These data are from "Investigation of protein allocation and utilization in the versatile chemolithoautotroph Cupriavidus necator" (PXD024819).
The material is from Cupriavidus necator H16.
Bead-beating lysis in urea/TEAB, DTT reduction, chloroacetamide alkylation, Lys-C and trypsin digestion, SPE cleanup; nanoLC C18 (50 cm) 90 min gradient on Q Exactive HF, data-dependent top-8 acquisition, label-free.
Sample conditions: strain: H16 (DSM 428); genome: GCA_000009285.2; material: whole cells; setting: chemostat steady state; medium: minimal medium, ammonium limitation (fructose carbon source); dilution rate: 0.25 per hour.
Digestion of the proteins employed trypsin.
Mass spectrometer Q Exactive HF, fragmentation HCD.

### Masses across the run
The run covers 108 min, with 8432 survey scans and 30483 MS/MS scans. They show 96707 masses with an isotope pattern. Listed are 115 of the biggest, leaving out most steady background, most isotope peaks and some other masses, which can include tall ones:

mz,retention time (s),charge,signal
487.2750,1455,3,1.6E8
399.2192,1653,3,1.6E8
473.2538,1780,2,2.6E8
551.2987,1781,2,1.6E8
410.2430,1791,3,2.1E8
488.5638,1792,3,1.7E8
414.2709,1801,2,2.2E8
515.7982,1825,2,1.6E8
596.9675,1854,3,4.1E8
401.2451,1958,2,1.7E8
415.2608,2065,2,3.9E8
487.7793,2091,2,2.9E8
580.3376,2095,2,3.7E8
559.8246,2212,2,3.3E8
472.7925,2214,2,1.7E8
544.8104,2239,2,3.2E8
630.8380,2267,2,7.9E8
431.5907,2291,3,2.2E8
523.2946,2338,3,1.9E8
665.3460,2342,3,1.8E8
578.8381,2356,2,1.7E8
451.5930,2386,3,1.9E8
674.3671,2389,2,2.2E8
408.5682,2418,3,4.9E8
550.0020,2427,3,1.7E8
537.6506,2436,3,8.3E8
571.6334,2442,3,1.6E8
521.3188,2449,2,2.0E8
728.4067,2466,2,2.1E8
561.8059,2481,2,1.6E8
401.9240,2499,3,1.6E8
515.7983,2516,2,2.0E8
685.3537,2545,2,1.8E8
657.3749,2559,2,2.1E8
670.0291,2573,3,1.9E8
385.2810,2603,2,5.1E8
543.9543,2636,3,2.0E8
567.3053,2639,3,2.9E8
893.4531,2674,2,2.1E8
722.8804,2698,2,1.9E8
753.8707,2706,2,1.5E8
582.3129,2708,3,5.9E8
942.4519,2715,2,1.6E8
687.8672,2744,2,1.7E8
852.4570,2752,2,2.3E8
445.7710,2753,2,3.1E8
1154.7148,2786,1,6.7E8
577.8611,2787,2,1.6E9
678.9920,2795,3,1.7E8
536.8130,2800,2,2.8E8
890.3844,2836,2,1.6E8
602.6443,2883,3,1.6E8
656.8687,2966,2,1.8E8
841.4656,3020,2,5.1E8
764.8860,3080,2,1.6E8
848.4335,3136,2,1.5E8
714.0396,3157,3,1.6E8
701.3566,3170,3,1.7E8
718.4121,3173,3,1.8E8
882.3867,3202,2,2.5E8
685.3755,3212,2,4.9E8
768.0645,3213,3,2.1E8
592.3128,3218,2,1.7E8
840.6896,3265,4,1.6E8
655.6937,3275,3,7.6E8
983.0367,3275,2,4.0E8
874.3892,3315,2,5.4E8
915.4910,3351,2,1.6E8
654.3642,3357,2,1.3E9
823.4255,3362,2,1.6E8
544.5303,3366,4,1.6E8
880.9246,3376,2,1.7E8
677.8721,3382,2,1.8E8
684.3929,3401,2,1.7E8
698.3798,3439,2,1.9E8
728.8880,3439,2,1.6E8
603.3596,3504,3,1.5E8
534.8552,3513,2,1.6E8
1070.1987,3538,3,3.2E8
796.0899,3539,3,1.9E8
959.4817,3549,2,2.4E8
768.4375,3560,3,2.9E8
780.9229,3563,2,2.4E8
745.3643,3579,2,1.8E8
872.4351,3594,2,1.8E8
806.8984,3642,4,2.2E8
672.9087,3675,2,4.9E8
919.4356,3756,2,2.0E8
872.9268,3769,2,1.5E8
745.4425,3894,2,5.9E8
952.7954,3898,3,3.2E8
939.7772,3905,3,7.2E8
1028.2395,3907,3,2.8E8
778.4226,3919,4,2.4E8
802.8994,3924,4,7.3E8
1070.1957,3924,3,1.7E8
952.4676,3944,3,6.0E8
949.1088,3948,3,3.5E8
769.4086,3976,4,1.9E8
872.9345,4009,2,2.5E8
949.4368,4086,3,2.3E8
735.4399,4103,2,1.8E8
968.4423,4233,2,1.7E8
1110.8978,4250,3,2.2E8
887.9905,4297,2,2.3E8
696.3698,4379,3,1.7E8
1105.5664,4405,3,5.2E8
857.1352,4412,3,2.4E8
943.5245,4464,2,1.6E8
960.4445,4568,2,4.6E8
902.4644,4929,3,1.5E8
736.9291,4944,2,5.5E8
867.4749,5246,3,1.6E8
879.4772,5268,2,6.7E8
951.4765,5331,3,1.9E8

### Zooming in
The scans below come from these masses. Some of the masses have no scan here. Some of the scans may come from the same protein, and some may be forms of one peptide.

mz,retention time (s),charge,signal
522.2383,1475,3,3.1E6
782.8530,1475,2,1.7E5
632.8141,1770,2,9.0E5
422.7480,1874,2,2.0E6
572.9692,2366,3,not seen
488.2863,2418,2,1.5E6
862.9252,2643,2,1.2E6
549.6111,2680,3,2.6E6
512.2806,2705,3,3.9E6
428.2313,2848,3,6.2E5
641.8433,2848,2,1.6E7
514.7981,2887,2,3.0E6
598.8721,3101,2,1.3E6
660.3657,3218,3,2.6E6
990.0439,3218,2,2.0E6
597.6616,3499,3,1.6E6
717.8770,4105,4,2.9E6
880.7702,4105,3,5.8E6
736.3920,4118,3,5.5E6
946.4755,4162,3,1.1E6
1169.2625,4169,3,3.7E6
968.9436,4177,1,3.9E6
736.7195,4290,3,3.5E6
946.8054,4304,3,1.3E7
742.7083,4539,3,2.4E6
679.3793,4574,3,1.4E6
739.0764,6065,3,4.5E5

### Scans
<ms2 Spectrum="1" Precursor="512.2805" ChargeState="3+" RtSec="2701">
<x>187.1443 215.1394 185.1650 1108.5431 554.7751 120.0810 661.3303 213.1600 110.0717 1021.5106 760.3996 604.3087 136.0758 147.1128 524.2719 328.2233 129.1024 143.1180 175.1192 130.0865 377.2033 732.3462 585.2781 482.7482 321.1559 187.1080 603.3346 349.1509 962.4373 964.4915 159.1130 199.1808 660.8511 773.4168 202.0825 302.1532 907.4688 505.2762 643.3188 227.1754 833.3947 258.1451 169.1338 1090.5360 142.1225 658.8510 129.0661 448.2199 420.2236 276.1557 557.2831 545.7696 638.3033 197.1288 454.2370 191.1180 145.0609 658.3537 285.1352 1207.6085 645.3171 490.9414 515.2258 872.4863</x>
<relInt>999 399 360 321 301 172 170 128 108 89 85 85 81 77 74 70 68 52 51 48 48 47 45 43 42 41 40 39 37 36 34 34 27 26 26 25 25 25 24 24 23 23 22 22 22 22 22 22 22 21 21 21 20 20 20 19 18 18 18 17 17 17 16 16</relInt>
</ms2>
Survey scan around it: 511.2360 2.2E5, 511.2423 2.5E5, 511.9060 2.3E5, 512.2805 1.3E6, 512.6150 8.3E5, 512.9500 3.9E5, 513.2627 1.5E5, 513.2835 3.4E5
Fragment assignments: 110.0717 -> imm H; 120.0810 -> imm F; 129.1024 -> y1-H2O; 130.0865 -> y1-NH3; 145.0609 -> internal SG; 147.1128 -> y1; 159.1130 -> internal VS-CO; 185.1650 -> internal LV-CO; 187.1080 -> internal VS; 187.1443 -> a2; 197.1288 -> b2-H2O; 199.1808 -> internal LL-CO; 202.0825 -> internal SGG; 213.1600 -> internal LV; 215.1394 -> b2; 227.1754 -> internal LL; 258.1451 -> y2-H2O; 276.1557 -> y2; 285.1352 -> internal HF; 328.2233 -> b3; 349.1509 -> internal SGGF; 377.2033 -> y3; 454.2370 -> y7 2+; 482.7482 -> y8 2+; 515.2258 -> internal HFTE; 524.2719 -> y4; 545.7696 -> y10-H2O 2+; 554.7751 -> y10 2+; 604.3087 -> y11 2+; 643.3188 -> y5-H2O; 660.8511 -> y12 2+; 661.3303 -> y5; 760.3996 -> y6; 907.4688 -> y7; 964.4915 -> y8; 1021.5106 -> y9; 1090.5360 -> y10-H2O; 1108.5431 -> y10; 1207.6085 -> y11
Suggested sequence: TLLVSGGFVHFTEK
Certainty: almost certain
Source protein: Phosphoserine phosphatase (serB1, Q0KBN4)

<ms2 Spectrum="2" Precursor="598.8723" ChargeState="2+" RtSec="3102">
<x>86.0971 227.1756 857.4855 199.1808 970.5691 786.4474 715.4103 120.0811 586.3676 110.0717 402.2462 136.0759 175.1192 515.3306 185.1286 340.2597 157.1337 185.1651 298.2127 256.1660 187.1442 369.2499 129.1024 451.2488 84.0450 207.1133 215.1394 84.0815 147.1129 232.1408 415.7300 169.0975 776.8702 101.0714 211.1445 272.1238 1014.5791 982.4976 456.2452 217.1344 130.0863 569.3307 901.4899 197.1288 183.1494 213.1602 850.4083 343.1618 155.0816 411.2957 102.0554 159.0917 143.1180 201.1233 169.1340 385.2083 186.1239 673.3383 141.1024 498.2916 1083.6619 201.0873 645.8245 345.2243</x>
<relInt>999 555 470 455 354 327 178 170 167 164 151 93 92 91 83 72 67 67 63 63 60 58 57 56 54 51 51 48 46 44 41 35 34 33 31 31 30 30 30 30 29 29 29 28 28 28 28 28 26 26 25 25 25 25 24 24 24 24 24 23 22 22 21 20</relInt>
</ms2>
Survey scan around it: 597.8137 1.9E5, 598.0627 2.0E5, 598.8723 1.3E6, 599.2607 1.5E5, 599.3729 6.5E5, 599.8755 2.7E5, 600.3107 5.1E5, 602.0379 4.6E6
Fragment assignments: 84.0450 -> imm E-H2O; 86.0971 -> imm L/I; 102.0554 -> imm E; 157.1337 -> internal IA-CO; 175.1192 -> y1; 185.1286 -> internal IA; 199.1808 -> a2; 201.0873 -> internal AE; 227.1756 -> b2; 232.1408 -> y2; 256.1660 -> internal IAA; 272.1238 -> internal AAE; 298.2127 -> internal LIA; 340.2597 -> b3; 343.1618 -> internal AAEA; 345.2243 -> y3; 369.2499 -> internal LIAA; 385.2083 -> internal IAAE; 402.2462 -> y4; 411.2957 -> b4; 515.3306 -> y5; 586.3676 -> y6; 715.4103 -> y7; 786.4474 -> y8; 857.4855 -> y9; 970.5691 -> y10; 1083.6619 -> y11
Suggested sequence: ILIAAEAIGLGR
Certainty: almost certain
Source protein: Acyl-CoA dehydrogenase (H16_A2596, Q0K8J3)

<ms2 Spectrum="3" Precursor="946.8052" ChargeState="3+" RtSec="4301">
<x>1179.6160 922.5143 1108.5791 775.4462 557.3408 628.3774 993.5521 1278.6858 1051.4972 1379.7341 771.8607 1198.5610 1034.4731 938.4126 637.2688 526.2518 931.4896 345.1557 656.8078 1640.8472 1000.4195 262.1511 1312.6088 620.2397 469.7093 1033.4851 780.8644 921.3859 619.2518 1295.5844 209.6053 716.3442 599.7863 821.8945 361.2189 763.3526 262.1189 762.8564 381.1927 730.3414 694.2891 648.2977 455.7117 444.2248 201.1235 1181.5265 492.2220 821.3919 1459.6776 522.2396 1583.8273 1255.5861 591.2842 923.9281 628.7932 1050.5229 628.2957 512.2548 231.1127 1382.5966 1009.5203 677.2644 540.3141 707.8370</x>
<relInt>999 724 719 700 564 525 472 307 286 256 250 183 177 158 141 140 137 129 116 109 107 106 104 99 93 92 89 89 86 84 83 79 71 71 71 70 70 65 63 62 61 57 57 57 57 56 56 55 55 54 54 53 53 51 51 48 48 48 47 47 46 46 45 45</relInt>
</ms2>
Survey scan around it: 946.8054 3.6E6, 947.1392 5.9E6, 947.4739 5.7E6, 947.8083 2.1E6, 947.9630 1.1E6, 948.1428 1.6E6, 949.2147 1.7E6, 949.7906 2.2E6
Fragment assignments: 201.1235 -> internal TV; 262.1189 -> internal FGG; 262.1511 -> y2; 361.2189 -> y3; 469.7093 -> b9 2+; 522.2396 -> b5; 526.2518 -> b10 2+; 540.3141 -> y5-NH3; 557.3408 -> y5; 599.7863 -> b11 2+; 620.2397 -> b6-NH3; 628.2957 -> b12 2+; 628.3774 -> y6; 628.7932 -> b12 2+ isotope; 637.2688 -> b6; 648.2977 -> b13-NH3 2+; 656.8078 -> b13 2+; 677.2644 -> b7-NH3; 694.2891 -> b7; 730.3414 -> b14 2+; 771.8607 -> b15-H2O 2+; 775.4462 -> y7; 780.8644 -> b15 2+; 821.3919 -> b16-H2O 2+; 821.8945 -> b16-H2O 2+ isotope; 921.3859 -> b9-NH3; 922.5143 -> y8; 938.4126 -> b9; 993.5521 -> y9; 1033.4851 -> b10-H2O; 1034.4731 -> b10-NH3; 1051.4972 -> b10; 1108.5791 -> y10; 1179.6160 -> y11; 1198.5610 -> b11; 1255.5861 -> b12; 1278.6858 -> y12; 1295.5844 -> b13-NH3; 1312.6088 -> b13; 1379.7341 -> y13; 1459.6776 -> b14; 1583.8273 -> y15; 1640.8472 -> y16
Suggested sequence: QQHGAN[+0.9840]GPFLFGGFTVADAFFAPVVSR
Certainty: almost certain
Source protein: Glutathione S-transferase (H16_A0252, Q0KF17)

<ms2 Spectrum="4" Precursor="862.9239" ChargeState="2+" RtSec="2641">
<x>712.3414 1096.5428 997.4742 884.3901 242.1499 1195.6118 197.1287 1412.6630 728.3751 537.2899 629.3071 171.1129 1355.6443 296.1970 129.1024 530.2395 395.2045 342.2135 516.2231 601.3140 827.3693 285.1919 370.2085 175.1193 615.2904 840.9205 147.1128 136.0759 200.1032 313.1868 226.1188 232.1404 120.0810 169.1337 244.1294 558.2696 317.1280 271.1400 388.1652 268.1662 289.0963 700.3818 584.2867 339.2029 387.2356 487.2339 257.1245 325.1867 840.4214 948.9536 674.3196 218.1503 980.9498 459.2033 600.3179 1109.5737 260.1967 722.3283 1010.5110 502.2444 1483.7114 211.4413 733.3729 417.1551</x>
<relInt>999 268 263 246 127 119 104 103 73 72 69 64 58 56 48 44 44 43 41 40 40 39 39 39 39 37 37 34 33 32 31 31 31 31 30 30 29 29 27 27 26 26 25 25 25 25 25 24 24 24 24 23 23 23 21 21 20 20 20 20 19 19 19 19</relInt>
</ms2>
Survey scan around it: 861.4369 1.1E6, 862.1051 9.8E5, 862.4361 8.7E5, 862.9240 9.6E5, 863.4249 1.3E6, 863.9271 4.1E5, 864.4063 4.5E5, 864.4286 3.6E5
Fragment assignments: 136.0759 -> imm Y; 171.1129 -> b2; 175.1193 -> y1; 200.1032 -> internal GAA; 232.1404 -> y2; 242.1499 -> b3; 257.1245 -> internal GAAG; 285.1919 -> a4; 289.0963 -> internal AGC[+57.0215]; 313.1868 -> b4; 317.1280 -> internal GC[+57.0215]V; 342.2135 -> a5; 370.2085 -> b5; 388.1652 -> internal AGC[+57.0215]V; 395.2045 -> y3; 502.2444 -> a6; 530.2395 -> b6; 558.2696 -> y4; 601.3140 -> a7; 615.2904 -> y5; 629.3071 -> b7; 700.3818 -> a8; 712.3414 -> y6; 728.3751 -> b8; 827.3693 -> y7; 884.3901 -> y8; 997.4742 -> y9; 1096.5428 -> y10; 1195.6118 -> y11; 1355.6443 -> y12; 1412.6630 -> y13; 1483.7114 -> y14
Suggested sequence: LGAAGC[+57.0215]VVLGDPGYYGR
Certainty: almost certain
Source protein: N-acetyltransferase (H16_B1278, Q0K1Q6)

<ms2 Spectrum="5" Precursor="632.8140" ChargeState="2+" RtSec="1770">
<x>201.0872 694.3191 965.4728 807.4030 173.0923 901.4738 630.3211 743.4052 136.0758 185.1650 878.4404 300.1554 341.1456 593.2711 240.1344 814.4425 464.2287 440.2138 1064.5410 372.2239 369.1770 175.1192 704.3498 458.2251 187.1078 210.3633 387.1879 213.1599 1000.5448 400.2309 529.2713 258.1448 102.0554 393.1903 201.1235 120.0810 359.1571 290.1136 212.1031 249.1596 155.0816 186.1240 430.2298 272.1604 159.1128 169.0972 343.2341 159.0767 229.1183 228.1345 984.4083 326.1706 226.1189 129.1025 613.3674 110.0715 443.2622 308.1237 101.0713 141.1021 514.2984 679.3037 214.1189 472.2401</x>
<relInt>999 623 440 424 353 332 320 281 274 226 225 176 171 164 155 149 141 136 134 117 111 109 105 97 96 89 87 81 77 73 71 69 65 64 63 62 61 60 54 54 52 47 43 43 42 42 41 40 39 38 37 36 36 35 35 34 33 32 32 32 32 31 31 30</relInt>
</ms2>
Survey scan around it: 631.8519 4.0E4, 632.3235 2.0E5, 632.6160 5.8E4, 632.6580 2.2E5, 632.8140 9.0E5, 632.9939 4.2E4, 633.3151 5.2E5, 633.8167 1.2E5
Fragment assignments: 102.0554 -> imm E; 159.0767 -> internal SA; 159.1128 -> internal VS-CO; 169.0972 -> internal VS-H2O; 173.0923 -> a2; 175.1192 -> y1; 187.1078 -> internal VS; 201.0872 -> b2; 201.1235 -> internal EV-CO; 229.1183 -> internal EV; 240.1344 -> internal VSA-H2O; 258.1448 -> internal VSA; 272.1604 -> a3; 300.1554 -> b3; 369.1770 -> b4-H2O; 387.1879 -> b4; 393.1903 -> y3; 400.2309 -> y4-CH4SO; 430.2298 -> a5; 440.2138 -> b5-H2O; 458.2251 -> b5; 464.2287 -> y4; 529.2713 -> y5-CH4SO; 593.2711 -> y5; 630.3211 -> y6-CH4SO; 694.3191 -> y6; 743.4052 -> y7-CH4SO; 807.4030 -> y7; 814.4425 -> y8-CH4SO; 878.4404 -> y8; 901.4738 -> y9-CH4SO; 965.4728 -> y9; 1000.5448 -> y10-CH4SO; 1064.5410 -> y10
Suggested sequence: AEVSAITEAAM[+15.9949]R
Certainty: almost certain
Source protein: Phosphoserine phosphatase (serB1, Q0KBN4)

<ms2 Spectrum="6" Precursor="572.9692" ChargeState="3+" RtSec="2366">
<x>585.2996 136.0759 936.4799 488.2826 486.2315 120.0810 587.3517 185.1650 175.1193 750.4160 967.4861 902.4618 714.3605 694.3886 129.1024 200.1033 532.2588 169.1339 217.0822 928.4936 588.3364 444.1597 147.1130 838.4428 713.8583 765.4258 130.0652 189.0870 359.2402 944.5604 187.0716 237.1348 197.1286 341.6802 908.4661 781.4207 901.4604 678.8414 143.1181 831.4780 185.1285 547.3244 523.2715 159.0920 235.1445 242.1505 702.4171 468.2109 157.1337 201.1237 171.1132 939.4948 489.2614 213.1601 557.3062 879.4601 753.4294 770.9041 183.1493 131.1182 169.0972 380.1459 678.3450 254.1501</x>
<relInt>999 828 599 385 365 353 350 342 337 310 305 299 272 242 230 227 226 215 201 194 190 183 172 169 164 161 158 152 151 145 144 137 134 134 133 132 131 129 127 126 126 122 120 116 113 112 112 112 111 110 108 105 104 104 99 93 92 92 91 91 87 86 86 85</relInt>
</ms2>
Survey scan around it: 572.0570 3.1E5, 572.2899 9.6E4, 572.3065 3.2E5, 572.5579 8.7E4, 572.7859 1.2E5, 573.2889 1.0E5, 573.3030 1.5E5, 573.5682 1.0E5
Fragment assignments: 136.0759 -> imm Y; 157.1337 -> internal LA-CO; 169.1339 -> internal VP-CO; 175.1193 -> y1; 185.1285 -> internal LA; 187.0716 -> internal GE; 197.1286 -> internal VP; 254.1501 -> internal PVG; 341.6802 -> b6 2+; 359.2402 -> y3; 486.2315 -> b4; 488.2826 -> y4; 557.3062 -> a5; 585.2996 -> b5; 587.3517 -> y5; 750.4160 -> y6; 753.4294 -> a7; 781.4207 -> b7; 838.4428 -> b8; 879.4601 -> y7; 936.4799 -> y8; 939.4948 -> a9; 967.4861 -> b9
Suggested sequence: RAEEVPVGEYVELAR
Certainty: almost certain
Source protein: Ribosomal RNA small subunit methyltransferase A (rsmA, Q0KEA7)

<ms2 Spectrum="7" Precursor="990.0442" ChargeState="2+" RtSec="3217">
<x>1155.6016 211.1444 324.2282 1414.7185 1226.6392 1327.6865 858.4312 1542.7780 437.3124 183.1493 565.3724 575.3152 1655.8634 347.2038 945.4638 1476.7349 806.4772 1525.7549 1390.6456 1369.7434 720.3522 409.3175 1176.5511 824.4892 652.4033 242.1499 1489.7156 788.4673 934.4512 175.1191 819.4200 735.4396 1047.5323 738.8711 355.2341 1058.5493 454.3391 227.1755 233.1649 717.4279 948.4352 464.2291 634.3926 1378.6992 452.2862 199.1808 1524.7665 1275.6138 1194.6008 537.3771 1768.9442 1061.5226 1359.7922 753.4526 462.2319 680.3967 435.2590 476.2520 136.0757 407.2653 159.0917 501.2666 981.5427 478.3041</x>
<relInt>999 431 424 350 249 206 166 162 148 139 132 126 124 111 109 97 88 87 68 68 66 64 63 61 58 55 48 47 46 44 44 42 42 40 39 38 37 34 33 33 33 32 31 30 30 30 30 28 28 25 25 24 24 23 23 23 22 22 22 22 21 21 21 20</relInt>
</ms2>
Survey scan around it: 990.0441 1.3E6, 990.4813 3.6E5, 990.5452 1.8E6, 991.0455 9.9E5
Fragment assignments: 175.1191 -> y1; 183.1493 -> a2; 199.1808 -> internal LI-CO; 211.1444 -> b2; 227.1755 -> internal LI; 242.1499 -> internal LQ; 324.2282 -> b3; 347.2038 -> y3; 355.2341 -> internal ILQ; 409.3175 -> a4; 437.3124 -> b4; 462.2319 -> y4; 464.2291 -> y9-H2O 2+; 537.3771 -> a5; 565.3724 -> b5; 575.3152 -> y5; 634.3926 -> b6-H2O; 652.4033 -> b6; 735.4396 -> b7-H2O; 753.4526 -> b7; 806.4772 -> b8-H2O; 824.4892 -> b8; 858.4312 -> y8; 945.4638 -> y9; 1058.5493 -> y10; 1155.6016 -> y11; 1226.6392 -> y12; 1327.6865 -> y13; 1414.7185 -> y14; 1524.7665 -> y15-H2O; 1525.7549 -> y15-NH3; 1542.7780 -> y15; 1655.8634 -> y16; 1768.9442 -> y17
Suggested sequence: PLILQSTAPLSPADLDTAR
Certainty: almost certain
Source protein: Phosphoserine phosphatase (serB1, Q0KBN4)
Apparently also in the isolation window: LFGGEPANFLDVGGGATTEK/2 at m/z 990.49, with 720.3522 -> y8; 819.4200 -> y9; 934.4512 -> y10; 1047.5323 -> y11; 1194.6008 -> y12; 1476.7349 -> y15

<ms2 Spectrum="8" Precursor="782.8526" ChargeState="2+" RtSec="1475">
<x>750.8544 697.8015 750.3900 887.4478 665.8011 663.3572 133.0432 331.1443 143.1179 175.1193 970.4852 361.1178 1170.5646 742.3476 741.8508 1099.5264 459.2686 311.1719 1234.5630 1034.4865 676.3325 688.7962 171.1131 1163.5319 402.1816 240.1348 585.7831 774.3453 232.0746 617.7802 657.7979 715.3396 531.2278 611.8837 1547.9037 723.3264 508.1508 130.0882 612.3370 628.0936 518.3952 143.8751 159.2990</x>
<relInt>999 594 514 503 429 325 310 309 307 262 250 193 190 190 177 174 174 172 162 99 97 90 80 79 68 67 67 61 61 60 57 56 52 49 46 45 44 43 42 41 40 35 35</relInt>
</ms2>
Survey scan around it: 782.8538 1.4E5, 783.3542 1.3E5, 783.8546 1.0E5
Fragment assignments: 133.0432 -> imm C(cam); 143.1179 -> a2; 171.1131 -> b2; 175.1193 -> y1; 232.0746 -> internal C[+57.0215]A; 331.1443 -> b3; 361.1178 -> internal C[+57.0215]AE; 402.1816 -> b4; 459.2686 -> y4; 508.1508 -> internal C[+57.0215]AEM[+15.9949]; 531.2278 -> b5; 585.7831 -> y11-CH4SO 2+; 617.7802 -> y11 2+; 663.3572 -> y6; 665.8011 -> y12-CH4SO 2+; 688.7962 -> y12-H2O 2+; 697.8015 -> y12 2+; 750.3900 -> y7; 750.8544 -> precursor-CH4SO 2+; 774.3453 -> precursor-NH3 2+; 887.4478 -> y8; 970.4852 -> y9-CH4SO; 1034.4865 -> y9; 1099.5264 -> y10-CH4SO; 1163.5319 -> y10; 1170.5646 -> y11-CH4SO; 1234.5630 -> y11
Suggested sequence: AVC[+57.0215]AEM[+15.9949]HSGFGNLR
Certainty: almost certain
Source protein: Glutathione S-transferase (H16_A0252, Q0KF17)

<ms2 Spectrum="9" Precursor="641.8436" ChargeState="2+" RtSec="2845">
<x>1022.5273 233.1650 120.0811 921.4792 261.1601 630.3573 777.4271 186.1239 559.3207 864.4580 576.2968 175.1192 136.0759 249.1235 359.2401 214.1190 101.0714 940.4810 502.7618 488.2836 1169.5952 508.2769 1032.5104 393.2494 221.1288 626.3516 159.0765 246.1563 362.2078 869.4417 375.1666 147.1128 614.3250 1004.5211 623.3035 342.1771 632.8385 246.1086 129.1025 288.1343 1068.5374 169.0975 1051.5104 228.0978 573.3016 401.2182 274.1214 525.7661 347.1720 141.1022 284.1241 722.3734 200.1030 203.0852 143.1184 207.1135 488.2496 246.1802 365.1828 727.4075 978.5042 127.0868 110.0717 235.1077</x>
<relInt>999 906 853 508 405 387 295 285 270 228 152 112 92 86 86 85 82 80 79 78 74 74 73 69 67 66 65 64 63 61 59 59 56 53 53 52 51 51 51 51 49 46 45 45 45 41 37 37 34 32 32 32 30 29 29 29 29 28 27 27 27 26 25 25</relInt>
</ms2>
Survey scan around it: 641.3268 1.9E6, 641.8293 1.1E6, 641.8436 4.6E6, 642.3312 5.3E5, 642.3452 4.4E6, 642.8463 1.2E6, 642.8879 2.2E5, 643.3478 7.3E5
Fragment assignments: 120.0811 -> imm F; 159.0765 -> internal TG; 175.1192 -> y1; 207.1135 -> internal SF-CO; 221.1288 -> internal FT-CO; 228.0978 -> internal TGS-H2O; 233.1650 -> a2; 235.1077 -> internal SF; 246.1086 -> internal TGS; 246.1563 -> y2; 249.1235 -> internal FT; 261.1601 -> b2; 359.2401 -> y3; 362.2078 -> b3; 401.2182 -> b4-H2O; 488.2496 -> b5-H2O; 488.2836 -> y4; 502.7618 -> y10-H2O 2+; 559.3207 -> y5; 576.2968 -> y11-H2O 2+; 630.3573 -> y6; 632.8385 -> precursor-H2O 2+; 777.4271 -> y7; 864.4580 -> y8; 921.4792 -> y9; 1004.5211 -> y10-H2O; 1022.5273 -> y10; 1169.5952 -> y11
Suggested sequence: LFTGSFAAEIAR
Certainty: almost certain
Source protein: Glutathione S-transferase (H16_A0252, Q0KF17)

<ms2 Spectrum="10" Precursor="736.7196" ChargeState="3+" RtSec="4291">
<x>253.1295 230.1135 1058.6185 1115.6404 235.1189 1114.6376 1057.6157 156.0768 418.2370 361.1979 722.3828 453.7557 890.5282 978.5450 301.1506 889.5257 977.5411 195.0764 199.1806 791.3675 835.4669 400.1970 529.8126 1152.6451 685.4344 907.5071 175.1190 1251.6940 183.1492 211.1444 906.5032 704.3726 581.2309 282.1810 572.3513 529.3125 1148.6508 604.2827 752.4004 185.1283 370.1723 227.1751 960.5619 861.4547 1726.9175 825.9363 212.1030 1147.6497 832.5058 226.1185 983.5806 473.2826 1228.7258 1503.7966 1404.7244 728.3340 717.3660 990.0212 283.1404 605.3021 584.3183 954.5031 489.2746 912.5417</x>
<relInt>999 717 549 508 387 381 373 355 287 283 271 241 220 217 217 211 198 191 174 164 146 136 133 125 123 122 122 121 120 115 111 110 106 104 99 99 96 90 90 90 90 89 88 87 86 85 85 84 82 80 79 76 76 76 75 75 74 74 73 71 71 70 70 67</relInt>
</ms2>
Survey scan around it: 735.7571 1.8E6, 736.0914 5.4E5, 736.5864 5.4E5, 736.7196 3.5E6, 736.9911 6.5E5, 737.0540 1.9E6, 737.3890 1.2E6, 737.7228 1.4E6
Fragment assignments: 156.0768 -> y1; 212.1030 -> b2-H2O; 230.1135 -> b2; 235.1189 -> y2-H2O; 253.1295 -> y2; 283.1404 -> b3-H2O; 301.1506 -> b3; 370.1723 -> b4-H2O; 400.1970 -> y3; 584.3183 -> y5; 605.3021 -> b12-NH3 2+; 752.4004 -> y14 2+; 825.9363 -> y15 2+; 861.4547 -> y16 2+; 954.5031 -> y18 2+; 990.0212 -> y19 2+; 1152.6451 -> y11; 1503.7966 -> y14
Suggested sequence: TQASVAFN[+0.9840]HVGLDGLLALFPH
Certainty: highly likely
Source protein: Phosphoserine phosphatase (serB1, Q0KBN4)

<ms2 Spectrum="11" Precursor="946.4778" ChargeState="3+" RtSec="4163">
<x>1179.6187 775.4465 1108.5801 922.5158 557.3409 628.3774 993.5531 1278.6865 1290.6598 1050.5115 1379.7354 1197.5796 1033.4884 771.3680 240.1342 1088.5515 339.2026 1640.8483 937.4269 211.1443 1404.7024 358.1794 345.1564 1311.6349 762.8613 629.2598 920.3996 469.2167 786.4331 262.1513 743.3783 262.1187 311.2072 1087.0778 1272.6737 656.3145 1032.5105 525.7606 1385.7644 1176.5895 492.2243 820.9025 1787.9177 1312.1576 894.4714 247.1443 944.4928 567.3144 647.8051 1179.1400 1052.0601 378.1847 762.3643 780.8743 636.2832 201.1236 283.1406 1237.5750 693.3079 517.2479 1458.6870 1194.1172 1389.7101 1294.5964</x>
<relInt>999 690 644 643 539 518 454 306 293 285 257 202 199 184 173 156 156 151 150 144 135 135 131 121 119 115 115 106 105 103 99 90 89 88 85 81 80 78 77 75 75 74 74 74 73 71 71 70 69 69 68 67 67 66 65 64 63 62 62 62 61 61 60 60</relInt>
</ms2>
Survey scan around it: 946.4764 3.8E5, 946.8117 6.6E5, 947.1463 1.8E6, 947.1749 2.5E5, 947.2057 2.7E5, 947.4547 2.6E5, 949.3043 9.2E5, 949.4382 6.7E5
Compared with scan 3, this peptide measures about 0.98 Da lighter. The peaks in common include scan 3's y7, y8, y9, y10, y11, y12, y13 and y16. Shifted by that mass, divided by the ion's charge: scan 3's b6 to 636.2832, b7 to 693.3079, b9 to 937.4269, b9 2+ to 469.2167, b10 to 1050.5115.
Fragment assignments: 201.1236 -> internal TV; 262.1187 -> internal FGG; 262.1513 -> y2; 469.2167 -> b9 2+; 517.2479 -> b10-NH3 2+; 525.7606 -> b10 2+; 557.3409 -> y5; 628.3774 -> y6; 636.2832 -> b6; 647.8051 -> b13-NH3 2+; 656.3145 -> b13 2+; 693.3079 -> b7; 771.3680 -> b15-H2O 2+; 775.4465 -> y7; 820.9025 -> b16-H2O 2+; 920.3996 -> b9-NH3; 922.5158 -> y8; 937.4269 -> b9; 993.5531 -> y9; 1032.5105 -> b10-H2O; 1033.4884 -> b10-NH3; 1050.5115 -> b10; 1108.5801 -> y10; 1179.6187 -> y11; 1194.1172 -> y23 2+; 1197.5796 -> b11; 1237.5750 -> b12-NH3; 1278.6865 -> y12; 1294.5964 -> b13-NH3; 1311.6349 -> b13; 1379.7354 -> y13; 1458.6870 -> b14; 1640.8483 -> y16; 1787.9177 -> y17
Suggested sequence: QQHGANGPFLFGGFTVADAFFAPVVSR
Certainty: almost certain
Source protein: Glutathione S-transferase (H16_A0252, Q0KF17)

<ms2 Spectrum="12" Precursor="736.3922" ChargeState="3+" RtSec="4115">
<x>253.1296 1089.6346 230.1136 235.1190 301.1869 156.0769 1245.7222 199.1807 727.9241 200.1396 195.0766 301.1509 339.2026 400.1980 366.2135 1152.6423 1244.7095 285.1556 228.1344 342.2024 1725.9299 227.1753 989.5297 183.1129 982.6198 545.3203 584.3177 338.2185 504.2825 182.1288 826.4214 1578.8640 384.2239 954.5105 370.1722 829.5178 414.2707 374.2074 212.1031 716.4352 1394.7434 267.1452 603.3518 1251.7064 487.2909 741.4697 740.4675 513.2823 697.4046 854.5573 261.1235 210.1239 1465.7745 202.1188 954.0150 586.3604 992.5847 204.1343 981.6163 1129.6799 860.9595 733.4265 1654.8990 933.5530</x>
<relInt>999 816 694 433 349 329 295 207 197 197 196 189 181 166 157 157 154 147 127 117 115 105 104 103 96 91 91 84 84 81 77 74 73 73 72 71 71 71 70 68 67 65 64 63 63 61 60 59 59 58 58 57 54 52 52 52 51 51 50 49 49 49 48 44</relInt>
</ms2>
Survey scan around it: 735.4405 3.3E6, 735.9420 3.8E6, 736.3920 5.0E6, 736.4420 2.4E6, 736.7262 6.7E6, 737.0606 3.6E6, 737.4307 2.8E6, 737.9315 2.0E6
Compared with scan 10, the neutral mass is about 0.98 Da lighter. Recurring here: that scan's b2, b3, y1, y2, y3, y5 and y11. Shifted by that mass, divided by the ion's charge: that scan's y16 2+ to 860.9595, y18 2+ to 954.0150, y19 2+ to 989.5297.
Fragment assignments: 156.0769 -> y1; 202.1188 -> a2; 212.1031 -> b2-H2O; 230.1136 -> b2; 235.1190 -> y2-H2O; 253.1296 -> y2; 301.1509 -> b3; 370.1722 -> b4-H2O; 400.1980 -> y3; 513.2823 -> y4; 584.3177 -> y5; 697.4046 -> y6; 860.9595 -> y16 2+; 954.0150 -> y18 2+; 954.5105 -> y18 2+ isotope; 989.5297 -> y19 2+; 1152.6423 -> y11; 1251.7064 -> y12
Suggested sequence: TQASVAFNHVGLDGLLALFPH
Certainty: almost certain
Source protein: Phosphoserine phosphatase (serB1, Q0KBN4)
Apparently also in the isolation window: LLDFGAIVNILPGK/2 at m/z 735.44, with 204.1343 -> y2; 227.1753 -> b2; 301.1869 -> y3; 342.2024 -> b3; 414.2707 -> y4; 740.4675 -> y7; 981.6163 -> y10

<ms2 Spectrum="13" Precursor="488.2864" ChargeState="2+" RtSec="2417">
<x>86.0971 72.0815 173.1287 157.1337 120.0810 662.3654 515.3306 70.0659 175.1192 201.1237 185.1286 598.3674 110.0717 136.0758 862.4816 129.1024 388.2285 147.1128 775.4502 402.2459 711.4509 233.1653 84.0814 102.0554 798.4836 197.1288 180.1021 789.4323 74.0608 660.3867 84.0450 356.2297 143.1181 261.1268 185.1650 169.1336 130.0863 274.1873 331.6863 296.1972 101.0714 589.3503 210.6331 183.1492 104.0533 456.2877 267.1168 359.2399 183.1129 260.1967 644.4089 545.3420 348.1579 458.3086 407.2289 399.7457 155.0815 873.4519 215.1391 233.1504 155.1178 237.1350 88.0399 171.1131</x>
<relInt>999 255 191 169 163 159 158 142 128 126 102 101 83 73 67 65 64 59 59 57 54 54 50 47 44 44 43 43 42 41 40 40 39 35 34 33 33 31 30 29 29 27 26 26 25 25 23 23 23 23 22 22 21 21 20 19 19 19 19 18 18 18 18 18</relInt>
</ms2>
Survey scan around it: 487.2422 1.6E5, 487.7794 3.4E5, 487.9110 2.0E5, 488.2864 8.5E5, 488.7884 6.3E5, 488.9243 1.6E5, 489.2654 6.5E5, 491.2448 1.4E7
Fragment assignments: 72.0815 -> imm V; 84.0450 -> imm Q-NH3; 86.0971 -> imm L/I; 101.0714 -> imm Q; 104.0533 -> imm M; 173.1287 -> a2; 175.1192 -> y1; 183.1129 -> b2-H2O; 201.1237 -> b2; 261.1268 -> internal IM[+15.9949]; 274.1873 -> y2; 296.1972 -> b3-H2O; 331.6863 -> y5 2+; 348.1579 -> internal SIM[+15.9949]; 356.2297 -> y6-CH4SO 2+; 388.2285 -> y6 2+; 402.2459 -> y3; 456.2877 -> precursor-CH4SO 2+; 515.3306 -> y4; 598.3674 -> y5-CH4SO; 662.3654 -> y5; 711.4509 -> y6-CH4SO; 775.4502 -> y6; 798.4836 -> y7-CH4SO; 862.4816 -> y7
Suggested sequence: LSIM[+15.9949]LQVR
Certainty: almost certain
Source protein: Ribosomal RNA small subunit methyltransferase A (rsmA, Q0KEA7)

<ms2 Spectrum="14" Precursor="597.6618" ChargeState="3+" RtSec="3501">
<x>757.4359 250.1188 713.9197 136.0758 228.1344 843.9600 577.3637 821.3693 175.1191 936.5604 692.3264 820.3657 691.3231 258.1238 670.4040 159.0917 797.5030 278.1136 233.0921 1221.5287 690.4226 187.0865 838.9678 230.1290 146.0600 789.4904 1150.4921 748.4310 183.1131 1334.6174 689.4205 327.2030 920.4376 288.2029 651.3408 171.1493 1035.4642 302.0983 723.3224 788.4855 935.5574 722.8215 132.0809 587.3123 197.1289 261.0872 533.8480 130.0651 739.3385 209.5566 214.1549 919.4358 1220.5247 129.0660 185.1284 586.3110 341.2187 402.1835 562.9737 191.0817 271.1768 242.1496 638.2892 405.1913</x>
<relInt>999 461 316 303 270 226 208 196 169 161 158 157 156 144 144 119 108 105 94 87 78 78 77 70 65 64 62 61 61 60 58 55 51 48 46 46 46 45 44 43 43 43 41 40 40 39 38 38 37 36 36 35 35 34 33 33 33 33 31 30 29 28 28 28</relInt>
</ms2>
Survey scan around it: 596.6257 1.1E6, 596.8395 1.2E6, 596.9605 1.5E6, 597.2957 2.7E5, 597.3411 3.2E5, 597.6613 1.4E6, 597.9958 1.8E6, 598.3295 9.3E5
Fragment assignments: 136.0758 -> imm Y; 159.0917 -> imm W; 175.1191 -> y1; 250.1188 -> a2; 261.0872 -> b2-NH3; 271.1768 -> y2-NH3; 278.1136 -> b2; 288.2029 -> y2; 533.8480 -> y8 2+; 577.3637 -> y9 2+; 670.4040 -> y10 2+; 713.9197 -> y11 2+; 748.4310 -> y12-H2O 2+; 757.4359 -> y12 2+; 797.5030 -> y6; 820.3657 -> b7-H2O; 838.9678 -> y13 2+
Suggested sequence: NYSSWSLRPWLLLR
Certainty: almost certain
Source protein: Glutathione S-transferase (H16_A0252, Q0KF17)
Apparently also in the isolation window: AWFVALASLSK/2 at m/z 596.84, with 258.1238 -> b2; 405.1913 -> b3; 689.4205 -> y7; 788.4855 -> y8; 935.5574 -> y9

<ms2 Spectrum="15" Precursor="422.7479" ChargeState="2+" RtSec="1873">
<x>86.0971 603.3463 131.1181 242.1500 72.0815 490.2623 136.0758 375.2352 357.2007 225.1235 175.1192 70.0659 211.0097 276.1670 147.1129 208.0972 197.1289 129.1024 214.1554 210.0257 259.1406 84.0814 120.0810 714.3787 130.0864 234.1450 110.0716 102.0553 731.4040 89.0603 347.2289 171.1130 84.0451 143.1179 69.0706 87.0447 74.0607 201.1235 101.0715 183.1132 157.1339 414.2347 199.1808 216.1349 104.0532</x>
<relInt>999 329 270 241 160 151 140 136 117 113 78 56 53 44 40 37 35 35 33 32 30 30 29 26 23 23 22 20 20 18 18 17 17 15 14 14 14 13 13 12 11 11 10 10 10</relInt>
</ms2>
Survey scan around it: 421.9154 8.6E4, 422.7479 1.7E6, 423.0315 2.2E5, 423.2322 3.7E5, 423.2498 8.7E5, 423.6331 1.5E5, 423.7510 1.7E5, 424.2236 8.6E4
Fragment assignments: 72.0815 -> imm V; 74.0607 -> imm T; 84.0451 -> imm Q-NH3; 86.0971 -> imm L/I; 101.0715 -> imm Q; 175.1192 -> y1; 183.1132 -> internal VT-H2O; 201.1235 -> internal VT; 214.1554 -> a2; 225.1235 -> b2-NH3; 242.1500 -> b2; 259.1406 -> y2-NH3; 276.1670 -> y2; 357.2007 -> y6-H2O 2+; 375.2352 -> y3; 414.2347 -> precursor-NH3 2+; 490.2623 -> y4; 603.3463 -> y5; 714.3787 -> y6-NH3; 731.4040 -> y6
Suggested sequence: LQLDVTR
Certainty: almost certain
Source protein: Phosphoserine phosphatase (serB1, Q0KBN4)

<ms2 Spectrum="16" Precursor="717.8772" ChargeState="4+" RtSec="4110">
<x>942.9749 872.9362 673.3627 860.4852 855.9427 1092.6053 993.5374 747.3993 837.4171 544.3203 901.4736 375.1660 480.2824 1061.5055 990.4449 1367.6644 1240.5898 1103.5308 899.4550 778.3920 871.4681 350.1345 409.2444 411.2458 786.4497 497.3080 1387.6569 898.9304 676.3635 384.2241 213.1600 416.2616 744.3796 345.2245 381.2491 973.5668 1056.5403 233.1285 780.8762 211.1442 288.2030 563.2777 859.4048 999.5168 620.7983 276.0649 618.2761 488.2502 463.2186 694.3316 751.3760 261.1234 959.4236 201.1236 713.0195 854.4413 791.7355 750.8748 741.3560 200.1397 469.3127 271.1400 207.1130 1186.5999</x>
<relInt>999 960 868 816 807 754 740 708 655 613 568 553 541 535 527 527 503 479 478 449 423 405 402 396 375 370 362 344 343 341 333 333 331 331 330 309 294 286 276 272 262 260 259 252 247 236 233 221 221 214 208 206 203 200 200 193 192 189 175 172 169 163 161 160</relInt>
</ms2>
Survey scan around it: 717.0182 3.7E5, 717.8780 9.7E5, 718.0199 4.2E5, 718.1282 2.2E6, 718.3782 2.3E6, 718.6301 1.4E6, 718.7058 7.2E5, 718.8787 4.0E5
Fragment assignments: 213.1600 -> b2; 271.1400 -> internal VGN; 375.1660 -> internal PYN; 384.2241 -> b4; 411.2458 -> y3; 469.3127 -> a5; 480.2824 -> b5-NH3; 488.2502 -> internal NLPY; 497.3080 -> b5; 620.7983 -> y10 2+; 694.3316 -> y11 2+; 744.3796 -> y6; 750.8748 -> y12 2+; 751.3760 -> y12 2+ isotope; 854.4413 -> b8-NH3; 855.9427 -> y14 2+; 859.4048 -> y7; 871.4681 -> b8; 899.4550 -> y15 2+; 942.9749 -> y16 2+; 990.4449 -> y8; 999.5168 -> y17 2+; 1056.5403 -> y18 2+; 1103.5308 -> y9; 1186.5999 -> y20 2+; 1240.5898 -> y10; 1387.6569 -> y11
Suggested sequence: IVGNLPYNISSPLLFHLMDFADHVR
Certainty: almost certain
Source protein: Ribosomal RNA small subunit methyltransferase A (rsmA, Q0KEA7)

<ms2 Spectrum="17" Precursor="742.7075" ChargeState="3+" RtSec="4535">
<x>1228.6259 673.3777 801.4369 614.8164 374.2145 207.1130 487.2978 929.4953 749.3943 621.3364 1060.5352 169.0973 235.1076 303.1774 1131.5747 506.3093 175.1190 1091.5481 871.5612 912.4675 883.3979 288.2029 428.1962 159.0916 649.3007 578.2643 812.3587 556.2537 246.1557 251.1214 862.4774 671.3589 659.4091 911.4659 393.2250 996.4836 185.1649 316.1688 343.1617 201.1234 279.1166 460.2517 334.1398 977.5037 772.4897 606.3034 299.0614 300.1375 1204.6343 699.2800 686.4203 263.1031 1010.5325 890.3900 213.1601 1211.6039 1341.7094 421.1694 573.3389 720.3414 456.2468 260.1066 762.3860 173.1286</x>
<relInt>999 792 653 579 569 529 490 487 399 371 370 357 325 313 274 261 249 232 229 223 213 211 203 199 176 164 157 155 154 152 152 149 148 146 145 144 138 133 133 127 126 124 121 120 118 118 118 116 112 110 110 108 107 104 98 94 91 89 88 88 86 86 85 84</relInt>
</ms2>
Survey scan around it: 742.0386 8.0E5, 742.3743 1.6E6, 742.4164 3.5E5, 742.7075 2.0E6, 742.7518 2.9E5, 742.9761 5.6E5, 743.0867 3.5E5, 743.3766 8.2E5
Fragment assignments: 159.0916 -> imm W; 169.0973 -> internal PA; 175.1190 -> y1; 207.1130 -> a2; 235.1076 -> b2; 246.1557 -> y2; 251.1214 -> internal FM-CO; 260.1066 -> internal MQ; 263.1031 -> internal DF; 279.1166 -> internal FM; 300.1375 -> internal PAM; 303.1774 -> y3; 316.1688 -> internal MLA; 334.1398 -> internal ADF; 374.2145 -> y4; 421.1694 -> b4; 428.1962 -> internal PAMQ; 487.2978 -> y5; 556.2537 -> internal PAMQQ; 606.3034 -> y11-NH3 2+; 614.8164 -> y11 2+; 671.3589 -> y12 2+; 673.3777 -> y6; 699.2800 -> b6; 801.4369 -> y7; 812.3587 -> b7; 883.3979 -> b8; 912.4675 -> y8-NH3; 929.4953 -> y8; 996.4836 -> b9; 1060.5352 -> y9; 1131.5747 -> y10; 1211.6039 -> y11-NH3; 1228.6259 -> y11; 1341.7094 -> y12
Suggested sequence: AYADFMLALPAMQQWIAGAR picked at isotope +2
Certainty: almost certain
Source protein: Glutathione S-transferase (H16_A0252, Q0KF17)

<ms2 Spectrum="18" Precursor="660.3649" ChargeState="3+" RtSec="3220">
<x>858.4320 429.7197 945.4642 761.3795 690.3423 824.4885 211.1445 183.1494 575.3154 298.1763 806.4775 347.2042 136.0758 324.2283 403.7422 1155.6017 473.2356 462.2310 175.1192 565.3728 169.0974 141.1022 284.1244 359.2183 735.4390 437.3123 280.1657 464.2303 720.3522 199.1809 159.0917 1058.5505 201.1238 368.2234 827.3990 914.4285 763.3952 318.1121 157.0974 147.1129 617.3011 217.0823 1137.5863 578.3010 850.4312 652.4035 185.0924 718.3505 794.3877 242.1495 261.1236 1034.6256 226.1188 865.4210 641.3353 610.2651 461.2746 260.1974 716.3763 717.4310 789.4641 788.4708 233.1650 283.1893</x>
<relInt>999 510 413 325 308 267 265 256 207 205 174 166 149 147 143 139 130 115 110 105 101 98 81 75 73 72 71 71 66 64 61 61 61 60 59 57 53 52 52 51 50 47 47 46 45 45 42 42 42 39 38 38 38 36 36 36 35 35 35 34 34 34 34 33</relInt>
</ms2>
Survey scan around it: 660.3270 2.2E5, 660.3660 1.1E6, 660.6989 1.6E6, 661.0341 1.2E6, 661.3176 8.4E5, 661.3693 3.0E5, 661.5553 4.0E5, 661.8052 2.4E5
The same neutral mass as scan 7, at another charge and at about the same time. The peaks in common include that scan's y1, y3, y4, y5, y8, y9, y10 and y11.
Fragment assignments: 141.1022 -> internal AP-CO; 157.0974 -> internal SP-CO; 169.0974 -> internal AP; 175.1192 -> y1; 183.1494 -> a2; 185.0924 -> internal SP; 201.1238 -> internal LS; 211.1445 -> b2; 217.0823 -> internal DT; 242.1495 -> internal LQ; 280.1657 -> internal PLS-H2O; 284.1244 -> internal PAD; 298.1763 -> internal PLS; 324.2283 -> b3; 347.2042 -> y3; 429.7197 -> y8 2+; 437.3123 -> b4; 462.2310 -> y4; 464.2303 -> y9-H2O 2+; 473.2356 -> y9 2+; 565.3728 -> b5; 575.3154 -> y5; 578.3010 -> y11 2+; 652.4035 -> b6; 690.3423 -> y6; 735.4390 -> b7-H2O; 761.3795 -> y7; 806.4775 -> b8-H2O; 824.4885 -> b8; 858.4320 -> y8; 945.4642 -> y9; 1034.6256 -> b10; 1058.5505 -> y10; 1137.5863 -> y11-H2O; 1155.6017 -> y11
Suggested sequence: PLILQSTAPLSPADLDTAR
Certainty: almost certain
Source protein: Phosphoserine phosphatase (serB1, Q0KBN4)

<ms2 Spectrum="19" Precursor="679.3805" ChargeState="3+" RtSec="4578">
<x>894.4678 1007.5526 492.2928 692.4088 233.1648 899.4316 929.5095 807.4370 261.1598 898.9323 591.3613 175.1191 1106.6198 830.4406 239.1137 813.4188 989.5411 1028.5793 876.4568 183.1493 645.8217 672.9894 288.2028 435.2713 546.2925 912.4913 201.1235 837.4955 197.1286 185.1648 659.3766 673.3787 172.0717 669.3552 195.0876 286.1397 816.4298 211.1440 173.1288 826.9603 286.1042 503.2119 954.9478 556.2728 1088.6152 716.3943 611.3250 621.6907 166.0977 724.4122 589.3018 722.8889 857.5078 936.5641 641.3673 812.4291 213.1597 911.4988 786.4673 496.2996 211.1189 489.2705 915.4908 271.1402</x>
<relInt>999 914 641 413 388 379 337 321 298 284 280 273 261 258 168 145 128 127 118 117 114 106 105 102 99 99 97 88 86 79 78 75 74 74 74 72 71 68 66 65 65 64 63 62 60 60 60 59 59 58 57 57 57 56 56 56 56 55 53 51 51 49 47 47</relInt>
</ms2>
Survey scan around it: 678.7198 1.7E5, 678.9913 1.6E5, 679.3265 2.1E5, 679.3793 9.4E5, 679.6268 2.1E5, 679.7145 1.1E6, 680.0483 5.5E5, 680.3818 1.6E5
Fragment assignments: 172.0717 -> internal GN; 173.1288 -> internal LS-CO; 175.1191 -> y1; 185.1648 -> internal VL-CO; 201.1235 -> internal LS; 213.1597 -> internal VL; 233.1648 -> a2; 261.1598 -> b2; 271.1402 -> internal GNV; 286.1397 -> internal LDG; 288.2028 -> y2; 435.2713 -> y3; 489.2705 -> b4; 492.2928 -> y4; 546.2925 -> b5; 591.3613 -> y5; 641.3673 -> b6-H2O; 659.3766 -> b6; 692.4088 -> y6; 716.3943 -> b7; 807.4370 -> y7; 812.4291 -> b8-H2O; 813.4188 -> b8-NH3; 830.4406 -> b8; 876.4568 -> y8-H2O; 894.4678 -> y8; 911.4988 -> b9-H2O; 929.5095 -> b9; 989.5411 -> y9-H2O; 1007.5526 -> y9; 1028.5793 -> b10; 1088.6152 -> y10-H2O; 1106.6198 -> y10
Suggested sequence: LFLDGLGNVVLSDTVGFIR picked at isotope +1
Certainty: almost certain
Source protein: GTPase HflX (hflX, Q0K968)

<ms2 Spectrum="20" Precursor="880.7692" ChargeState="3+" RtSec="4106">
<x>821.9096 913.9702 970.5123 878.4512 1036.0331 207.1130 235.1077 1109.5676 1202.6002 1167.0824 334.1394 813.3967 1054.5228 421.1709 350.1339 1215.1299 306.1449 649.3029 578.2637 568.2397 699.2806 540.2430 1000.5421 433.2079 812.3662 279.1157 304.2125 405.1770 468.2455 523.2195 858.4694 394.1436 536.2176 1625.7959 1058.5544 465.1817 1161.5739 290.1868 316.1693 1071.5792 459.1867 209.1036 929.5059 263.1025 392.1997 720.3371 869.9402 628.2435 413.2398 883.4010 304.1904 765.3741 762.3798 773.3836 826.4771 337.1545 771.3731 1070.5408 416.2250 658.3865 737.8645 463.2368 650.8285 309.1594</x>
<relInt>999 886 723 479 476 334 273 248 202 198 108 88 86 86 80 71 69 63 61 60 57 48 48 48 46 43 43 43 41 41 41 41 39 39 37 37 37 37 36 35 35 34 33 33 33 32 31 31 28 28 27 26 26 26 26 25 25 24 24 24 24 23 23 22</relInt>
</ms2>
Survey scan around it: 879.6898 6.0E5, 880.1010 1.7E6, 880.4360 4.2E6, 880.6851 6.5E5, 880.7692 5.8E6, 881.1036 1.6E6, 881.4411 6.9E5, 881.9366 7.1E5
Fragment assignments: 207.1130 -> a2; 235.1077 -> b2; 263.1025 -> internal DF; 279.1157 -> internal FM; 306.1449 -> b3; 316.1693 -> internal MLA; 334.1394 -> internal ADF; 350.1339 -> internal YAD; 392.1997 -> internal FML; 394.1436 -> internal DFM; 421.1709 -> b4; 433.2079 -> y3; 463.2368 -> internal FMLA; 465.1817 -> internal ADFM; 540.2430 -> a5; 568.2397 -> b5; 699.2806 -> b6; 737.8645 -> y12 2+; 771.3731 -> y7-NH3; 773.3836 -> y13 2+; 812.3662 -> b7; 813.3967 -> y14-NH3 2+; 821.9096 -> y14 2+; 869.9402 -> y15-NH3 2+; 878.4512 -> y15 2+; 883.4010 -> b8; 913.9702 -> y16 2+; 970.5123 -> y17 2+; 1036.0331 -> y18 2+; 1070.5408 -> y9-NH3; 1109.5676 -> y19 2+; 1167.0824 -> y20 2+; 1202.6002 -> y21 2+; 1625.7959 -> y14-NH3
Suggested sequence: AYADFMLALPAMQQWIAGAREER picked at isotope +2
Certainty: almost certain
Source protein: Glutathione S-transferase (H16_A0252, Q0KF17)

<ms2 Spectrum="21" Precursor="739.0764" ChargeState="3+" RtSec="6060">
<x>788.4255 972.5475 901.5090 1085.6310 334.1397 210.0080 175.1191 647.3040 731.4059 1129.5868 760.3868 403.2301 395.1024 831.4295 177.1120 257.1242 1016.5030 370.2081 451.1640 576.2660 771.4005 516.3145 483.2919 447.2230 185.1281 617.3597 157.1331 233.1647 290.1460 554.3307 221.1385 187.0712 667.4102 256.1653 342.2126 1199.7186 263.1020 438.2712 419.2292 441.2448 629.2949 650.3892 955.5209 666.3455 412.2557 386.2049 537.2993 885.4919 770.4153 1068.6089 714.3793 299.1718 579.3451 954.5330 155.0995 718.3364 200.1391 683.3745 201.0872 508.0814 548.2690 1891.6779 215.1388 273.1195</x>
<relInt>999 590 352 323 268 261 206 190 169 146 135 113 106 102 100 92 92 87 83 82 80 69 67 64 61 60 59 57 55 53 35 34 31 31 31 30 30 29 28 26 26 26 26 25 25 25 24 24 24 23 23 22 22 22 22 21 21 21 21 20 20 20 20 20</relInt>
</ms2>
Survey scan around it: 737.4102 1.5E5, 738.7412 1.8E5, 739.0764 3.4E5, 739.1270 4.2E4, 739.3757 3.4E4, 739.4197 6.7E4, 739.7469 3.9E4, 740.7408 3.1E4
Fragment assignments: 157.1331 -> internal AI-CO; 175.1191 -> y1; 185.1281 -> internal AI; 187.0712 -> b2; 201.0872 -> internal EA; 215.1388 -> internal TL; 256.1653 -> internal AIA; 257.1242 -> internal AAN; 263.1020 -> internal DF; 273.1195 -> y2-NH3; 290.1460 -> y2; 299.1718 -> internal ANI; 334.1397 -> b3; 370.2081 -> internal IAAN; 386.2049 -> y3-NH3; 403.2301 -> y3; 412.2557 -> internal ANIL; 419.2292 -> a4; 447.2230 -> b4; 516.3145 -> y4; 548.2690 -> a5; 576.2660 -> b5; 617.3597 -> y5; 629.2949 -> b6-H2O; 647.3040 -> b6; 714.3793 -> y6-NH3; 731.4059 -> y6; 760.3868 -> b7; 770.4153 -> y7-H2O; 771.4005 -> y7-NH3; 788.4255 -> y7; 831.4295 -> b8; 901.5090 -> y8; 954.5330 -> y9-H2O; 955.5209 -> y9-NH3; 972.5475 -> y9; 1016.5030 -> b10; 1068.6089 -> y10-NH3; 1085.6310 -> y10; 1129.5868 -> b11
Suggested sequence: ADFLEAIAANILALGNTLIDR picked at isotope +1
Certainty: almost certain
Source protein: 2,5-dioxovalerate dehydrogenase (H16_B0212, Q0K4R1)

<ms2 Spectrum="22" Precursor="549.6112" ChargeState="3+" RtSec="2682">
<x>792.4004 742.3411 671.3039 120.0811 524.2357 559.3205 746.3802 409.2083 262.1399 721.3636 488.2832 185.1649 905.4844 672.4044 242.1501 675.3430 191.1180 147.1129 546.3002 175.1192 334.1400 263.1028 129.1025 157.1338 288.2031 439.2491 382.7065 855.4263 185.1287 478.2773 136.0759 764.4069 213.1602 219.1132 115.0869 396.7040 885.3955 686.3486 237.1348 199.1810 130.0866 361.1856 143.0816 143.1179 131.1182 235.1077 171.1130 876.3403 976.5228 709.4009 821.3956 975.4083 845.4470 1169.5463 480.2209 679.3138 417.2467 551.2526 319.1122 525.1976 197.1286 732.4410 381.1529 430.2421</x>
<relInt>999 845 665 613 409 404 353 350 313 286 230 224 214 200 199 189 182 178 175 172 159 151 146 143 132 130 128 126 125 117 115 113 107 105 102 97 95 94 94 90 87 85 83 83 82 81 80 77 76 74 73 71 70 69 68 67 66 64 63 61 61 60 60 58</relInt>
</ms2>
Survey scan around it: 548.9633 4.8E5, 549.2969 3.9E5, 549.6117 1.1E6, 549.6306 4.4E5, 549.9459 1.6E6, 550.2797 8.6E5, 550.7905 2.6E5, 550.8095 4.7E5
Fragment assignments: 120.0811 -> imm F; 129.1025 -> y1-H2O; 130.0866 -> y1-NH3; 147.1129 -> y1; 157.1338 -> internal AL-CO; 185.1287 -> internal AL; 191.1180 -> internal AF-CO; 219.1132 -> internal AF; 235.1077 -> internal FD-CO; 237.1348 -> internal VH; 242.1501 -> b2; 262.1399 -> y2; 263.1028 -> internal FD; 334.1400 -> internal AFD; 361.1856 -> b7 2+; 381.1529 -> internal HAGD; 396.7040 -> b8 2+; 409.2083 -> y3; 478.2773 -> b4; 524.2357 -> y4; 525.1976 -> internal FDFD; 671.3039 -> y5; 721.3636 -> b7; 742.3411 -> y6; 764.4069 -> a8; 792.4004 -> b8; 855.4263 -> y7; 905.4844 -> b9; 976.5228 -> b10; 1169.5463 -> y11
Suggested sequence: LQVHAGDALAFDFDK
Certainty: almost certain
Source protein: Ribosomal RNA small subunit methyltransferase A (rsmA, Q0KEA7)

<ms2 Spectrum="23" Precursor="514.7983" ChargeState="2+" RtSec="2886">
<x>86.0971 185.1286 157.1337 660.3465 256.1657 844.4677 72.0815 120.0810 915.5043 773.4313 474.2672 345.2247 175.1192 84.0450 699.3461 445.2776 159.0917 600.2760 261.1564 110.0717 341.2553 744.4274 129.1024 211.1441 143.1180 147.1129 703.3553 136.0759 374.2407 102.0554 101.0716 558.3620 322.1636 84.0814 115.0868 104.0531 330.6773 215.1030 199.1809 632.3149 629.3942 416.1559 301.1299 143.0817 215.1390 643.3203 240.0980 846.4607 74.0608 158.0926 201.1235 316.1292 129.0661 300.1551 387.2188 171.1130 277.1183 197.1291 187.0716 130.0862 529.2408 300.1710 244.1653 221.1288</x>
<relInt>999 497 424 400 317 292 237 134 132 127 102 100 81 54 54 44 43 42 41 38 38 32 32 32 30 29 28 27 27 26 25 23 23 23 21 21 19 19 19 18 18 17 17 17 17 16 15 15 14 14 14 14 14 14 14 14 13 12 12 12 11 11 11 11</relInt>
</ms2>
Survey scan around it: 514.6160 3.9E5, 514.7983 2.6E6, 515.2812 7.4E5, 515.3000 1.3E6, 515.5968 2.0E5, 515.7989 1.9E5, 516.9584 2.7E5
Fragment assignments: 84.0450 -> imm E-H2O; 86.0971 -> imm L/I; 102.0554 -> imm E; 115.0868 -> internal AA-CO; 143.0817 -> internal AA; 143.1180 -> internal GL-CO; 157.1337 -> a2; 158.0926 -> y1-NH3; 159.0917 -> imm W; 171.1130 -> internal GL; 175.1192 -> y1; 185.1286 -> b2; 187.0716 -> internal EG; 256.1657 -> b3; 300.1551 -> internal EGL; 300.1710 -> internal IW; 316.1292 -> internal WE; 322.1636 -> y5-NH3 2+; 330.6773 -> y5 2+; 345.2247 -> y3; 387.2188 -> y6 2+; 474.2672 -> y4; 643.3203 -> y5-NH3; 660.3465 -> y5; 773.4313 -> y6; 844.4677 -> y7; 915.5043 -> y8
Suggested sequence: IAAIWEGLR
Certainty: almost certain
Source protein: Glutathione S-transferase (H16_A0252, Q0KF17)

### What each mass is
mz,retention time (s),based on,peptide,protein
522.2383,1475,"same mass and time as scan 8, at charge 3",AVC[+57.0215]AEM[+15.9949]HSGFGNLR,Glutathione S-transferase (Q0KF17)
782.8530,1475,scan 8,AVC[+57.0215]AEM[+15.9949]HSGFGNLR,Glutathione S-transferase (Q0KF17)
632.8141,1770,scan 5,AEVSAITEAAM[+15.9949]R,serB1
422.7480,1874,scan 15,LQLDVTR,serB1
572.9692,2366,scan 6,RAEEVPVGEYVELAR,rsmA
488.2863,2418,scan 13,LSIM[+15.9949]LQVR,rsmA
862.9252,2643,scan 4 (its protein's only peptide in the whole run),LGAAGC[+57.0215]VVLGDPGYYGR,N-acetyltransferase (Q0K1Q6) (rests on one peptide)
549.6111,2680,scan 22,LQVHAGDALAFDFDK,rsmA
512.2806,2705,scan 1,TLLVSGGFVHFTEK,serB1
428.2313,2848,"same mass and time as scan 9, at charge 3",LFTGSFAAEIAR,Glutathione S-transferase (Q0KF17)
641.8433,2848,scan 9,LFTGSFAAEIAR,Glutathione S-transferase (Q0KF17)
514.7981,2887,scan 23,IAAIWEGLR,Glutathione S-transferase (Q0KF17)
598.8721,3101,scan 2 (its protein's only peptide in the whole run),ILIAAEAIGLGR,Acyl-CoA dehydrogenase (Q0K8J3) (rests on one peptide)
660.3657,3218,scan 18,PLILQSTAPLSPADLDTAR,serB1
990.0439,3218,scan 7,PLILQSTAPLSPADLDTAR,serB1
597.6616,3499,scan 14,NYSSWSLRPWLLLR,Glutathione S-transferase (Q0KF17)
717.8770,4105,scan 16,IVGNLPYNISSPLLFHLMDFADHVR,rsmA
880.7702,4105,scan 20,AYADFMLALPAMQQWIAGAREER picked at isotope +2,Glutathione S-transferase (Q0KF17)
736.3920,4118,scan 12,TQASVAFNHVGLDGLLALFPH,serB1
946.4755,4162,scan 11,QQHGANGPFLFGGFTVADAFFAPVVSR,Glutathione S-transferase (Q0KF17)
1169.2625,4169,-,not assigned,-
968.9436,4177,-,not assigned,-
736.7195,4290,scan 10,TQASVAFN[+0.9840]HVGLDGLLALFPH,serB1
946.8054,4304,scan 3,QQHGAN[+0.9840]GPFLFGGFTVADAFFAPVVSR,Glutathione S-transferase (Q0KF17)
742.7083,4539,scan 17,AYADFMLALPAMQQWIAGAR picked at isotope +2,Glutathione S-transferase (Q0KF17)
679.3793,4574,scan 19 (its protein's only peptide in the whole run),LFLDGLGNVVLSDTVGFIR picked at isotope +1,hflX (rests on one peptide)
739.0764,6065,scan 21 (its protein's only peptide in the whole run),ADFLEAIAANILALGNTLIDR picked at isotope +1,"2,5-dioxovalerate dehydrogenase (Q0K4R1) (rests on one peptide)"

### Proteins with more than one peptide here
- Scans 1, 5, 7, 10, 12, 15 and 18: 5 peptides of Phosphoserine phosphatase (serB1, Q0KBN4). These scans cover residues 2-20, 103-114, 167-180, 185-191 and 264-284 of its 284 residues.
- Scans 3, 8, 9, 11, 14, 17, 20 and 23: 7 peptides of Glutathione S-transferase (H16_A0252, Q0KF17). These scans cover residues 9-22, 35-46, 95-108, 135-170 and 187-209 of its 232 residues.
- Scans 6, 13, 16 and 22: 4 peptides of Ribosomal RNA small subunit methyltransferase A (rsmA, Q0KEA7). These scans cover residues 83-97, 107-131, 157-164 and 252-266 of its 280 residues.